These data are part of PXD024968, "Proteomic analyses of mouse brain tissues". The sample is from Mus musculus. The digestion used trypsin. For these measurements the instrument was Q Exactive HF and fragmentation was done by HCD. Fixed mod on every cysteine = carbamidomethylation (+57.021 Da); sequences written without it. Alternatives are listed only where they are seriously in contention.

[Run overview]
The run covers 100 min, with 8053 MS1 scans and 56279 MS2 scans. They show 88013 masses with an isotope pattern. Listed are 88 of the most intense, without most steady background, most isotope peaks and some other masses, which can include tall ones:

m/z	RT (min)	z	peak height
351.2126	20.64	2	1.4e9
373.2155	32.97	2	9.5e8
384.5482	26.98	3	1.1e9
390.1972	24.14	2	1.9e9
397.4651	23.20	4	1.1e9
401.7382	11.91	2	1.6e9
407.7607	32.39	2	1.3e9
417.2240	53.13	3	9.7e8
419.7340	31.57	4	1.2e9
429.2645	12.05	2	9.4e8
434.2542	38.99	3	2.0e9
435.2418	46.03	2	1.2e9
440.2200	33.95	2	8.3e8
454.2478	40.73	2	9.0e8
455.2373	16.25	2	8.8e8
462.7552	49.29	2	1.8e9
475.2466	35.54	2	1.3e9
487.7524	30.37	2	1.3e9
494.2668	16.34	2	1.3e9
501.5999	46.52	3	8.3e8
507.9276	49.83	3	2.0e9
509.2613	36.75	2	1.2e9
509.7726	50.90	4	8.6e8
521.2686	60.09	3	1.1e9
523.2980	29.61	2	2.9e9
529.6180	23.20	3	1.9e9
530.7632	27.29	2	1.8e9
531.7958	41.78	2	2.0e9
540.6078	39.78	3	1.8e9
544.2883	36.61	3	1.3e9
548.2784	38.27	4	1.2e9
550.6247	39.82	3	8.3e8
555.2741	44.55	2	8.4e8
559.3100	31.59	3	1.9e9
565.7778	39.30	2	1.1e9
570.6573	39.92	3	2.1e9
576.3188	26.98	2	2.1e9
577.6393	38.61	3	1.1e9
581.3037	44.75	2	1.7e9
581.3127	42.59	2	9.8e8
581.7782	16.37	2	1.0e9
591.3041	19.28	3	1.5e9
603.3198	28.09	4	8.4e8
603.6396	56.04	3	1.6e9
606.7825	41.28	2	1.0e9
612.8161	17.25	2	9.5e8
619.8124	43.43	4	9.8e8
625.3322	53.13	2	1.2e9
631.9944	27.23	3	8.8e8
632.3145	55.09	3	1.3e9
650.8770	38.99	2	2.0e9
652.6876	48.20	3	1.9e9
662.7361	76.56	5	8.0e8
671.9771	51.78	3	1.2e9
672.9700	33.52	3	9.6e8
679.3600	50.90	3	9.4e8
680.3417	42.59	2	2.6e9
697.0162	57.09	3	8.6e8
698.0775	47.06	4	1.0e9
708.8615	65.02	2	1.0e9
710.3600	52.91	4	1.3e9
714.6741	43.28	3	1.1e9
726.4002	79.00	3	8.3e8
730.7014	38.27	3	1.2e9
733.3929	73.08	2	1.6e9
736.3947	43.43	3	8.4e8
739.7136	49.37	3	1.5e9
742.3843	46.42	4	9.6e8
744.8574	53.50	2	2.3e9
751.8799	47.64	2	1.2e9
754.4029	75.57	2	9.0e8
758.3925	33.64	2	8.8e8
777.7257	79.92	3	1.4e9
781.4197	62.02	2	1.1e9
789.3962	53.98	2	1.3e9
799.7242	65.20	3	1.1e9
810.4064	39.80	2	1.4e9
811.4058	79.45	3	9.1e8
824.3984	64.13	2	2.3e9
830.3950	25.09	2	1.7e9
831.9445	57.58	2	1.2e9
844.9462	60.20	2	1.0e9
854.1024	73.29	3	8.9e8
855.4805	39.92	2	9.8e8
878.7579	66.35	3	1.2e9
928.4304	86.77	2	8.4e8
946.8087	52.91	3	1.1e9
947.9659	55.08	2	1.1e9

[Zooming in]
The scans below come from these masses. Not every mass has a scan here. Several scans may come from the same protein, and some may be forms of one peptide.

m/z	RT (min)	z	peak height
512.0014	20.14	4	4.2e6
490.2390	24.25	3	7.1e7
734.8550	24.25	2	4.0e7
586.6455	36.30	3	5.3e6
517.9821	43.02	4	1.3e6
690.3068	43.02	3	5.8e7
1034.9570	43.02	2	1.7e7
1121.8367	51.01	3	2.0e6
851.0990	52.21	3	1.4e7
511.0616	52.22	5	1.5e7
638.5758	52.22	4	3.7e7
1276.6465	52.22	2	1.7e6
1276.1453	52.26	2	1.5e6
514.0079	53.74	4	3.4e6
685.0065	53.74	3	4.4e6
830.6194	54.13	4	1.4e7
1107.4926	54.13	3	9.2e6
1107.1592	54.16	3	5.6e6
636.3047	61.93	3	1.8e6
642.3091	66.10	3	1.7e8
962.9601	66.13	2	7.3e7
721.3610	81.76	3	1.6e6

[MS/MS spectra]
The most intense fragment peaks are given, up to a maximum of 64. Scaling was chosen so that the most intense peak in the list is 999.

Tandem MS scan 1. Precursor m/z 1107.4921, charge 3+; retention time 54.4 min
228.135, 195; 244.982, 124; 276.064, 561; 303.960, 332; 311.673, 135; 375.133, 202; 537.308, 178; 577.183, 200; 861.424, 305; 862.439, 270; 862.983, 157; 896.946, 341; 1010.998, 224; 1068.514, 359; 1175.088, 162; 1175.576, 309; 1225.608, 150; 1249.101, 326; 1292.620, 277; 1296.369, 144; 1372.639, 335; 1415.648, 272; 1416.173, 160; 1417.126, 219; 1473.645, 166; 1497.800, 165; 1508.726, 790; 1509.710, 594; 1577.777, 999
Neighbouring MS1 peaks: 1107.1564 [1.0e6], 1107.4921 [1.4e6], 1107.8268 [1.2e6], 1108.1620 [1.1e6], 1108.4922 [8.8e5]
ID: DVCDSCSFNVDVEAPRQDSSGQSLESFKR with an M+1 precursor [45%] / DVCDSCSFN[+0.9840]VDVEAPRQDSSGQSLESFKR [40%] / something else [15%]
Annotated peaks, taking the likeliest candidate: 375.133 -> b3; 537.308 -> y4; 577.183 -> b5; 861.424 -> y15++; 896.946 -> y16++; 1010.998 -> y18++; 1068.514 -> y19++; 1225.608 -> y11; 1415.648 -> y25++

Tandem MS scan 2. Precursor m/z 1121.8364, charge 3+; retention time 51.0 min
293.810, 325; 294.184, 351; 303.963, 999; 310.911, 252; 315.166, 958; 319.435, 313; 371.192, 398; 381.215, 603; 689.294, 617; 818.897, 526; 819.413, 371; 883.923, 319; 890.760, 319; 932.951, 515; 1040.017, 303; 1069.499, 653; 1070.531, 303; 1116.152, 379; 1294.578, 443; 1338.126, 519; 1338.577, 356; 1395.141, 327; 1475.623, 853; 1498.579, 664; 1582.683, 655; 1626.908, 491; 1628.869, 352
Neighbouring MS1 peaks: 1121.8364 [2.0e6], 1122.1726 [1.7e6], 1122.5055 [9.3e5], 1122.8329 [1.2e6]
ID: AKDVCDSCSFNVDVEAPRQDSSGQSLESFK with an M+1 precursor [70%] / AKDVCDSCSFN[+0.9840]VDVEAPRQDSSGQSLESFK [20%]
Annotated peaks, taking the likeliest candidate: 294.184 -> y2; 315.166 -> b3; 381.215 -> y3; 689.294 -> b6; 818.897 -> y15++; 932.951 -> y17++; 1040.017 -> y19++; 1069.499 -> y10; 1294.578 -> y12-H2O; 1395.141 -> y25++; 1498.579 -> b13

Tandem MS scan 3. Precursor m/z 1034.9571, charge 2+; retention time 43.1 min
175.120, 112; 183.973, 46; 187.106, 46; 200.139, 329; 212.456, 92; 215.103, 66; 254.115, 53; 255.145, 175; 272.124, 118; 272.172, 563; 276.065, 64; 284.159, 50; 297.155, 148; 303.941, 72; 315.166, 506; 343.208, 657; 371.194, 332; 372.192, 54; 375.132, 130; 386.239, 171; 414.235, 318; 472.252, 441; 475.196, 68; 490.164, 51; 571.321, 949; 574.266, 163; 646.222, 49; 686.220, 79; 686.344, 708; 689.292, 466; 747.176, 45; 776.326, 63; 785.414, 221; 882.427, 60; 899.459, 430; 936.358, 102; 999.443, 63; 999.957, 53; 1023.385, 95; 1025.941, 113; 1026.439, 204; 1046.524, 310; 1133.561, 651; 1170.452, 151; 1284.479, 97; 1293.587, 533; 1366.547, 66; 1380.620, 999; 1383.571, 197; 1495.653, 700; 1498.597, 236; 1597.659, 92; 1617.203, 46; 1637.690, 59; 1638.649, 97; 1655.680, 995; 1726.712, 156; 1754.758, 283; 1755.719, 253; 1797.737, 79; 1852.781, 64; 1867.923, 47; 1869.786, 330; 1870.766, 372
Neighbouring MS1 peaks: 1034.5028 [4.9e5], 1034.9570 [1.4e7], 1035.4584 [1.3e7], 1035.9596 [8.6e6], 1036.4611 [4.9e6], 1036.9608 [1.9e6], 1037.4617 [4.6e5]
ID: AKDVCDSCSFNVDVEAPR [99%]
Annotated peaks: 175.120 -> y1; 187.106 -> internal DV-CO; 200.139 -> b2; 215.103 -> internal DV; 255.145 -> y2-NH3; 272.172 -> y2; 276.065 -> internal CD; 297.155 -> b3-H2O; 315.166 -> b3; 343.208 -> y3; 375.132 -> internal DVC; 386.239 -> a4; 414.235 -> b4; 472.252 -> y4; 490.164 -> internal DVCD; 571.321 -> y5; 574.266 -> b5; 686.344 -> y6; 689.292 -> b6; 776.326 -> b7; 785.414 -> y7; 882.427 -> y8-NH3; 899.459 -> y8; 936.358 -> b8; 999.443 -> y17++; 1023.385 -> b9; 1025.941 -> p-H2O++; 1026.439 -> p-NH3++; 1046.524 -> y9; 1133.561 -> y10; 1170.452 -> b10; 1284.479 -> b11; 1293.587 -> y11; 1366.547 -> b12-NH3; 1380.620 -> y12; 1383.571 -> b12; 1495.653 -> y13; 1498.597 -> b13; 1597.659 -> b14; 1637.690 -> y14-H2O; 1638.649 -> y14-NH3; 1655.680 -> y14; 1726.712 -> b15; 1754.758 -> y15; 1797.737 -> b16; 1869.786 -> y16

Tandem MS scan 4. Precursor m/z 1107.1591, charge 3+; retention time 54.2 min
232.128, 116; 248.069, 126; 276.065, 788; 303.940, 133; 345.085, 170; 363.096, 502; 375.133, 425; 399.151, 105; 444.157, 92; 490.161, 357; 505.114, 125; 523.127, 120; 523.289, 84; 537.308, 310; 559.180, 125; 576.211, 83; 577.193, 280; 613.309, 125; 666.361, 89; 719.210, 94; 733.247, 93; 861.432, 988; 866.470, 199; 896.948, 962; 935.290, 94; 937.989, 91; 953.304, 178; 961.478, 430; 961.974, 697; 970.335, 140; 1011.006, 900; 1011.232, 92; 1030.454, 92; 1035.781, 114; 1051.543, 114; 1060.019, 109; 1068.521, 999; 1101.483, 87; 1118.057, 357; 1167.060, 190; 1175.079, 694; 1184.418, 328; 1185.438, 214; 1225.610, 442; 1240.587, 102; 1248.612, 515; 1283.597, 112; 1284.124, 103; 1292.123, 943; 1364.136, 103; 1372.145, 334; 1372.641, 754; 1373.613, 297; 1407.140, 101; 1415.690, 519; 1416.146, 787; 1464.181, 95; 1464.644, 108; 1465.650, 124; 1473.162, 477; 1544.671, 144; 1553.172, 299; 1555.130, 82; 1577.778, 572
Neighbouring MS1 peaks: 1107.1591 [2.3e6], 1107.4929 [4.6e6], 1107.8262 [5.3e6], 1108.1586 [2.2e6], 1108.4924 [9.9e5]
ID: DVCDSCSFNVDVEAPRQDSSGQSLESFKR [99%]
Annotated peaks: 248.069 -> internal SC; 276.065 -> internal CD; 345.085 -> internal CDS-H2O; 363.096 -> internal CDS; 375.133 -> b3; 490.161 -> b4; 523.127 -> internal CDSC; 537.308 -> y4; 559.180 -> b5-H2O; 577.193 -> b5; 613.309 -> y11++; 666.361 -> y5; 719.210 -> b6-H2O; 861.432 -> y15++; 866.470 -> y7; 896.948 -> y16++; 953.304 -> b8-H2O; 961.478 -> y17++; 961.974 -> y17++ isotope; 1011.006 -> y18++; 1051.543 -> y9; 1060.019 -> y19-NH3++; 1068.521 -> y19++; 1101.483 -> p-NH3+++; 1118.057 -> y20++; 1175.079 -> y21++; 1184.418 -> b10; 1225.610 -> y11; 1248.612 -> y22++; 1283.597 -> y23-NH3++; 1292.123 -> y23++; 1372.145 -> y24++; 1372.641 -> y24++ isotope; 1407.140 -> y25-NH3++; 1464.181 -> y26-H2O++; 1464.644 -> y26-NH3++; 1473.162 -> y26++; 1544.671 -> y27-NH3++; 1553.172 -> y27++

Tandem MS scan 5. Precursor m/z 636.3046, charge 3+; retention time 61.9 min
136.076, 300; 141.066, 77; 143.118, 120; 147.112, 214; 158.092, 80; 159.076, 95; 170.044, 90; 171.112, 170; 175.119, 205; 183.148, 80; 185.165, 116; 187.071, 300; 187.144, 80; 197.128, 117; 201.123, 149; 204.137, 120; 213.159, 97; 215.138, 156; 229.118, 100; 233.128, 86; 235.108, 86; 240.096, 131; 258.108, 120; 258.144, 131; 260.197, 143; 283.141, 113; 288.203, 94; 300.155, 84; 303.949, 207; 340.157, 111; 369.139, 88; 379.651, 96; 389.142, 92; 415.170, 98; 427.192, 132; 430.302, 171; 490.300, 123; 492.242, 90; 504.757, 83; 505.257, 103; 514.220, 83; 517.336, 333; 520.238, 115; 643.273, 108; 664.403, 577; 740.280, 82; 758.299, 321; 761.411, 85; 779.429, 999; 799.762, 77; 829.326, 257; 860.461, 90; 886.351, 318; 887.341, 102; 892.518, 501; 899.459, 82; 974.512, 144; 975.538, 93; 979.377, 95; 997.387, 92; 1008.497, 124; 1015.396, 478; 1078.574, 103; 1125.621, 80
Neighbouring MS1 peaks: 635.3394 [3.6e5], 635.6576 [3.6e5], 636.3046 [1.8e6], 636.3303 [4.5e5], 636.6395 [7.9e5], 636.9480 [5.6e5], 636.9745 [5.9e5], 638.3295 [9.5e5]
ID: SGD[-18.0106]GKSEDAGELDFSGLLK [40%] / S[-18.0106]GDGKSEDAGELDFSGLLK [20%] / SGDGKSED[-18.0106]AGELDFSGLLK [10%] / SGDGKS[-18.0106]EDAGELDFSGLLK [10%] / something else [20%]
Annotated peaks, taking the likeliest candidate: 143.118 -> internal GL-CO; 147.112 -> y1; 159.076 -> internal DA-CO; 171.112 -> internal GL; 187.071 -> internal DA; 187.144 -> y3++; 201.123 -> internal LD-CO; 229.118 -> internal LD; 235.108 -> internal FS; 240.096 -> internal AGE-H2O; 258.108 -> internal AGE; 258.144 -> internal SGL; 260.197 -> y2; 283.141 -> internal D[-18.0106]GK; 300.155 -> internal GEL; 379.651 -> b8++; 415.170 -> b9++; 427.192 -> b5; 430.302 -> y4; 514.220 -> b6; 517.336 -> y5; 643.273 -> b7; 664.403 -> y6; 740.280 -> b8-H2O; 758.299 -> b8; 761.411 -> y7-H2O; 779.429 -> y7; 829.326 -> b9; 886.351 -> b10; 892.518 -> y8; 997.387 -> b11-H2O; 1015.396 -> b11; 1078.574 -> y10

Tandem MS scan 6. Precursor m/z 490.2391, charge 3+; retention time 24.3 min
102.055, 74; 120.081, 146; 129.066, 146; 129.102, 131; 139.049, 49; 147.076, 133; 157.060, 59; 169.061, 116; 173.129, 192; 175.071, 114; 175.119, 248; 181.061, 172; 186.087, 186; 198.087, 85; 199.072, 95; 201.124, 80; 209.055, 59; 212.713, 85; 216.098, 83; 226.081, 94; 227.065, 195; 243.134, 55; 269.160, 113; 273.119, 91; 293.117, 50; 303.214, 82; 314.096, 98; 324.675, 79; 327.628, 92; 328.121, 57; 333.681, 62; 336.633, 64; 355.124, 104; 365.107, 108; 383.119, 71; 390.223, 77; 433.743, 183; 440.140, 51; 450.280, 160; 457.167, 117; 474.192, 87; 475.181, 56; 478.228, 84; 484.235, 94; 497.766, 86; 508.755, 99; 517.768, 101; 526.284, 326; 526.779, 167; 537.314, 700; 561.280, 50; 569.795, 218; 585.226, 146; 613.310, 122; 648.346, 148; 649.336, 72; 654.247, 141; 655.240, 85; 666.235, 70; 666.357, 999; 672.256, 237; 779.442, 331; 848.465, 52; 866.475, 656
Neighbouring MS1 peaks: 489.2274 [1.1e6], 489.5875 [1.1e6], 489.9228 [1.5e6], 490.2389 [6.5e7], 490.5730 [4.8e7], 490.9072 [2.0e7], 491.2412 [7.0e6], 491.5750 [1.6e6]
Compared with scan 4, this peptide measures about 1850.76 Da lighter. The peaks in common include that scan's y4, y5, y7 and y11++.
ID: QDSSGQSLESFKR [99%]
Annotated peaks: 102.055 -> Imm-E; 120.081 -> Imm-F; 147.076 -> internal SS-CO; 157.060 -> internal SS-H2O; 173.129 -> internal SL-CO; 175.071 -> internal SS; 175.119 -> y1; 186.087 -> internal GQ; 201.124 -> internal SL; 216.098 -> a2; 226.081 -> b2-H2O; 227.065 -> b2-NH3; 243.134 -> internal LE; 269.160 -> y4++; 273.119 -> internal SGQ; 303.214 -> y2; 314.096 -> b3-NH3; 324.675 -> y5-H2O++; 333.681 -> y5++; 390.223 -> y6++; 433.743 -> y7++; 450.280 -> y3; 457.167 -> b5-H2O; 475.181 -> b5; 484.235 -> p-H2O+++; 497.766 -> y8++; 517.768 -> y9-NH3++; 526.284 -> y9++; 537.314 -> y4; 561.280 -> y10-NH3++; 569.795 -> y10++; 585.226 -> b6-H2O; 613.310 -> y11++; 648.346 -> y5-H2O; 649.336 -> y5-NH3; 666.357 -> y5; 672.256 -> b7-H2O; 779.442 -> y6; 848.465 -> y7-H2O; 866.475 -> y7

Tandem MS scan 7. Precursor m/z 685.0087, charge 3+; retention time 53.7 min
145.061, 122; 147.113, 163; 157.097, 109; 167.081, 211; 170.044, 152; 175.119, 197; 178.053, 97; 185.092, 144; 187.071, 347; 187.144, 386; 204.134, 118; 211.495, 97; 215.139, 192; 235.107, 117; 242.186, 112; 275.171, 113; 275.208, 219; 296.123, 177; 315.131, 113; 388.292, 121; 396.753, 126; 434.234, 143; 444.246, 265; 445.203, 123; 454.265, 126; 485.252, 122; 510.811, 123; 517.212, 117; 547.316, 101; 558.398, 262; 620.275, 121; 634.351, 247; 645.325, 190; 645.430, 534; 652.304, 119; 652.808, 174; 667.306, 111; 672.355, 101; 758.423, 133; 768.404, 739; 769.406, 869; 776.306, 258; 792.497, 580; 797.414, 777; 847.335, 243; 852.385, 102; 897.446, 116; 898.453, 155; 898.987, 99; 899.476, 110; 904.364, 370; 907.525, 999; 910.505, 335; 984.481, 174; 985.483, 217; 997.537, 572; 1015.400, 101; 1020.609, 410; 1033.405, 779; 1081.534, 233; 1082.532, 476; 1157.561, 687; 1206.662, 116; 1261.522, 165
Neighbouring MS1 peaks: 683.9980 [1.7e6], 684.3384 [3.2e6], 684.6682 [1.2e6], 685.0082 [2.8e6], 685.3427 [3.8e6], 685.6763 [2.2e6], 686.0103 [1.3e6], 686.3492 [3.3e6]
ID: SGDGKSEDAGELDFSGLLKK [99%]
Annotated peaks: 145.061 -> b2; 147.113 -> y1; 275.208 -> y2; 388.292 -> y3; 396.753 -> y7++; 445.203 -> b5; 454.265 -> y8++; 510.811 -> y9++; 517.212 -> b11++; 558.398 -> y5; 645.430 -> y6; 776.306 -> b8; 792.497 -> y7; 847.335 -> b9; 904.364 -> b10; 907.525 -> y8; 1015.400 -> b11-H2O; 1020.609 -> y9; 1033.405 -> b11; 1261.522 -> b13

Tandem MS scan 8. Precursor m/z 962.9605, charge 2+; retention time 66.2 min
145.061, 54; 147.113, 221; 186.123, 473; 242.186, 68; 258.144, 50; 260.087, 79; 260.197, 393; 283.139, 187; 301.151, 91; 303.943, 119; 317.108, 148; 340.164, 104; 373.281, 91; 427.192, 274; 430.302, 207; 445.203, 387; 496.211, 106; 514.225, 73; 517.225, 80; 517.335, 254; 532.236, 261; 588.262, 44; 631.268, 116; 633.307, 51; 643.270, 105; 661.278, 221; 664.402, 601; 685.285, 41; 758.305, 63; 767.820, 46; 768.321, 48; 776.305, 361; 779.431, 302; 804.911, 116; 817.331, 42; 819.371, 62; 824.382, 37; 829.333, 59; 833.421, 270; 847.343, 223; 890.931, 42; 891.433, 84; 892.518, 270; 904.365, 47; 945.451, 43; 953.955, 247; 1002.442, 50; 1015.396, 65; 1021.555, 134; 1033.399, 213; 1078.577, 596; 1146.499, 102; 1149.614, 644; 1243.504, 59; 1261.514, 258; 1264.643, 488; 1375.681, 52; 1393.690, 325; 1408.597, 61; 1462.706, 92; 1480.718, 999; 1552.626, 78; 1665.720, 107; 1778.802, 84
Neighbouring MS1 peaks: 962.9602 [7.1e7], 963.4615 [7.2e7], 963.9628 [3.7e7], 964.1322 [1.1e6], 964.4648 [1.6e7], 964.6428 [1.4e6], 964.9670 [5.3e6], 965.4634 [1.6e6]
Compared with scan 7, the neutral mass is about 128.10 Da lighter. The peaks in common include that scan's b2, b5, b8, b9, b10, b11, b13 and y1. Shifted by that mass: that scan's y3 to 260.197 (y2 here), y5 to 430.302 (y4 here), y6 to 517.335 (y5 here), y7 to 664.402 (y6 here), y8 to 779.431 (y7 here).
ID: SGDGKSEDAGELDFSGLLK [99%]
Annotated peaks: 145.061 -> b2; 147.113 -> y1; 186.123 -> internal GK; 242.186 -> y2-H2O; 258.144 -> internal SGL; 260.087 -> b3; 260.197 -> y2; 301.151 -> internal DGK; 317.108 -> b4; 373.281 -> y3; 427.192 -> b5-H2O; 430.302 -> y4; 445.203 -> b5; 514.225 -> b6-H2O; 517.335 -> y5; 532.236 -> b6; 631.268 -> b13++; 643.270 -> b7-H2O; 661.278 -> b7; 664.402 -> y6; 767.820 -> b16-H2O++; 768.321 -> b16-H2O++ isotope; 776.305 -> b8; 779.431 -> y7; 804.911 -> y15++; 829.333 -> b9-H2O; 833.421 -> y16++; 847.343 -> b9; 890.931 -> y17++; 891.433 -> y17++ isotope; 892.518 -> y8; 904.365 -> b10; 953.955 -> p-H2O++; 1015.396 -> b11-H2O; 1021.555 -> y9; 1033.399 -> b11; 1078.577 -> y10; 1146.499 -> b12; 1149.614 -> y11; 1243.504 -> b13-H2O; 1261.514 -> b13; 1264.643 -> y12; 1375.681 -> y13-H2O; 1393.690 -> y13; 1408.597 -> b14; 1462.706 -> y14-H2O; 1480.718 -> y14; 1552.626 -> b16; 1665.720 -> b17; 1778.802 -> b18

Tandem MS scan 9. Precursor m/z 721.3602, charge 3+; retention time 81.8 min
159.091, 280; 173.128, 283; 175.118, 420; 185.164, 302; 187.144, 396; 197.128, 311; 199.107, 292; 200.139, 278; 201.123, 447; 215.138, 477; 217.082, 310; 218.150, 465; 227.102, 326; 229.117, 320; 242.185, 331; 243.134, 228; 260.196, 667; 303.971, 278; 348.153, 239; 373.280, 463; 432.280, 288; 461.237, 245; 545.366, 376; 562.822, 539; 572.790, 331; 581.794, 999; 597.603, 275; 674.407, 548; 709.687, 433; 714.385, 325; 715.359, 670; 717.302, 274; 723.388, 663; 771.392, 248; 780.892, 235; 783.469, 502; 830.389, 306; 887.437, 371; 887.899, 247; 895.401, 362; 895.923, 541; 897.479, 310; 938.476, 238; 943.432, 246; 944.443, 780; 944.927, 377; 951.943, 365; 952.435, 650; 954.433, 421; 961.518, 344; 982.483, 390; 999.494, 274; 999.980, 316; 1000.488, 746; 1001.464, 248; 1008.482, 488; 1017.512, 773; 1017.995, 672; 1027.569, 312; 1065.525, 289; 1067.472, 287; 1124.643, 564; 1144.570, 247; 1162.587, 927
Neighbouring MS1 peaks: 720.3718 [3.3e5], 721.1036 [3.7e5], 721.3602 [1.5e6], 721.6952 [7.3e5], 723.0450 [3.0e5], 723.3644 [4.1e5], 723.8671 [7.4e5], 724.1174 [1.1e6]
ID: KKDDDDLGIPPEIWELLK plus a calcium ion in place of two protons (+37.947 Da), site not determined [90%]
Annotated peaks: 159.091 -> Imm-W; 187.144 -> y3++; 201.123 -> internal DL-CO; 215.138 -> internal EL-CO; 229.117 -> internal DL; 242.185 -> y2-H2O; 243.134 -> internal EL; 260.196 -> y2; 373.280 -> y3; 572.790 -> y9-H2O++; 581.794 -> y9++; 714.385 -> y12-H2O++; 715.359 -> p-H2O+++; 717.302 -> b6; 723.388 -> y12++; 780.892 -> y13++; 783.469 -> y6-H2O; 830.389 -> b7; 895.401 -> b15++; 895.923 -> y15++; 943.432 -> b16-NH3++; 944.443 -> y16-H2O++; 944.927 -> y16-NH3++; 951.943 -> b16++; 982.483 -> b9-H2O; 999.980 -> b17-NH3++; 1000.488 -> b9; 1008.482 -> b17++; 1065.525 -> y8; 1144.570 -> y9-H2O; 1162.587 -> y9

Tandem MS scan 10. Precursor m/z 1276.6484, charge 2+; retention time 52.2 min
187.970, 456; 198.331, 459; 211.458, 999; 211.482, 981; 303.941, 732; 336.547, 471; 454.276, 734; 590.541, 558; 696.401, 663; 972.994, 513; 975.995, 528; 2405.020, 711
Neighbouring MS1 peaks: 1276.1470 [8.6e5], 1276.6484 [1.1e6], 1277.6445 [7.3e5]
ID: FIFKESHDSTSNVYTVELHIGK with an M+1 precursor [60%] / something else [40%]
Annotated peaks: 454.276 -> y4; 696.401 -> y6

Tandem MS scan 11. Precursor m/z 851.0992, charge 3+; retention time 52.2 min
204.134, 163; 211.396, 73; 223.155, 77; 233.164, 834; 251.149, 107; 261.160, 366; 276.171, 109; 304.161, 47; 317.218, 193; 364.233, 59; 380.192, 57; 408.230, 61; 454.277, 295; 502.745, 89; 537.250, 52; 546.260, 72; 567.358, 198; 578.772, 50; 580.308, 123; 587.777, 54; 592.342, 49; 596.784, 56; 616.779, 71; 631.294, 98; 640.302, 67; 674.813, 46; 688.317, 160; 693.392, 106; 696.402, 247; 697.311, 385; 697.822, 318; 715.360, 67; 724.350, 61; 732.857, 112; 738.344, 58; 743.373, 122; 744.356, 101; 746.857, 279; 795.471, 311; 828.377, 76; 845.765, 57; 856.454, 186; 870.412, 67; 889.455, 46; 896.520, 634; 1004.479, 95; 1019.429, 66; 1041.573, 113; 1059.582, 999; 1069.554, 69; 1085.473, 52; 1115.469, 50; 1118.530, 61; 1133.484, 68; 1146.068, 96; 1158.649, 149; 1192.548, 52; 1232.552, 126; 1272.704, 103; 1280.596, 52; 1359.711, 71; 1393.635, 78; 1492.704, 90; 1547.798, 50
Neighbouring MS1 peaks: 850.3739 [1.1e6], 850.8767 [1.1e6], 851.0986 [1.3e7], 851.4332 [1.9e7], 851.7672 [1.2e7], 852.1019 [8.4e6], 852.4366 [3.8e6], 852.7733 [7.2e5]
ID: FIFKESHDSTSNVYTVELHIGK [99%]
Annotated peaks: 204.134 -> y2; 223.155 -> internal LH-CO; 233.164 -> a2; 251.149 -> internal LH; 261.160 -> b2; 276.171 -> internal FK; 317.218 -> y3; 364.233 -> internal LHI; 380.192 -> internal ELH; 408.230 -> b3; 454.277 -> y4; 502.745 -> b8++; 537.250 -> b9-H2O++; 546.260 -> b9++; 567.358 -> y5; 587.777 -> b10-H2O++; 596.784 -> b10++; 631.294 -> b11-H2O++; 640.302 -> b11++; 688.317 -> b12-H2O++; 696.402 -> y6; 715.360 -> y19+++; 738.344 -> b13-NH3++; 746.857 -> b13++; 795.471 -> y7; 889.455 -> b7; 896.520 -> y8; 1004.479 -> b8; 1041.573 -> y9-H2O; 1059.582 -> y9; 1146.068 -> y20++; 1158.649 -> y10; 1272.704 -> y11; 1393.635 -> b12; 1492.704 -> b13; 1547.798 -> y14

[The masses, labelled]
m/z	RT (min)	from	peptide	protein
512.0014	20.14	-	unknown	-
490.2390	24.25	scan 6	QDSSGQSLESFKR	Mybpc2
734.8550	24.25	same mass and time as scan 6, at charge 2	QDSSGQSLESFKR	Mybpc2
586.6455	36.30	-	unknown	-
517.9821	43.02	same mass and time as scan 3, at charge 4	AKDVCDSCSFNVDVEAPR	Mybpc2
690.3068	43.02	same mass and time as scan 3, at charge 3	AKDVCDSCSFNVDVEAPR	Mybpc2
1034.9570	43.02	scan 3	AKDVCDSCSFNVDVEAPR	Mybpc2
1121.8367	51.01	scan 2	AKDVCDSCSFNVDVEAPRQDSSGQSLESFK with an M+1 precursor (uncertain)	Mybpc2
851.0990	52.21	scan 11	FIFKESHDSTSNVYTVELHIGK	Mybpc2
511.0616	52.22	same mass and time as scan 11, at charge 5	FIFKESHDSTSNVYTVELHIGK	Mybpc2
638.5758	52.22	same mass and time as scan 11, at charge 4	FIFKESHDSTSNVYTVELHIGK	Mybpc2
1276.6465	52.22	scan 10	FIFKESHDSTSNVYTVELHIGK with an M+1 precursor (uncertain)	Mybpc2, if the peptide is right
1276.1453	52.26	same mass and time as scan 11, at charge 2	FIFKESHDSTSNVYTVELHIGK	Mybpc2
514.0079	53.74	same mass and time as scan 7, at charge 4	SGDGKSEDAGELDFSGLLKK	Mybpc2
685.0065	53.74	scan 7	SGDGKSEDAGELDFSGLLKK	Mybpc2
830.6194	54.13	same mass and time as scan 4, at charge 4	DVCDSCSFNVDVEAPRQDSSGQSLESFKR	Mybpc2
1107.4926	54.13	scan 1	DVCDSCSFNVDVEAPRQDSSGQSLESFKR with an M+1 precursor (uncertain)	Mybpc2
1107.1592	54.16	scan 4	DVCDSCSFNVDVEAPRQDSSGQSLESFKR	Mybpc2
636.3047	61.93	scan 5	SGD[-18.0106]GKSEDAGELDFSGLLK (only a guess)	Mybpc2, if the peptide is right
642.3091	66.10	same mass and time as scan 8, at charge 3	SGDGKSEDAGELDFSGLLK	Mybpc2
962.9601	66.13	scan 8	SGDGKSEDAGELDFSGLLK	Mybpc2
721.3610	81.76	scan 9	KKDDDDLGIPPEIWELLK, carrying a calcium ion in place of two protons (+37.947 Da) at an undetermined site	Mybpc2

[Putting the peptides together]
- Scans 1, 2, 3, 4, 6, 7, 8, 9 and 11: 8 peptides of Myosin-binding protein C, fast-type (Mybpc2, Q5XKE0). These scans cover residues 100-121, 136-186 and 197-214 of its 1136 residues. Scans 5 and 10 may belong here too.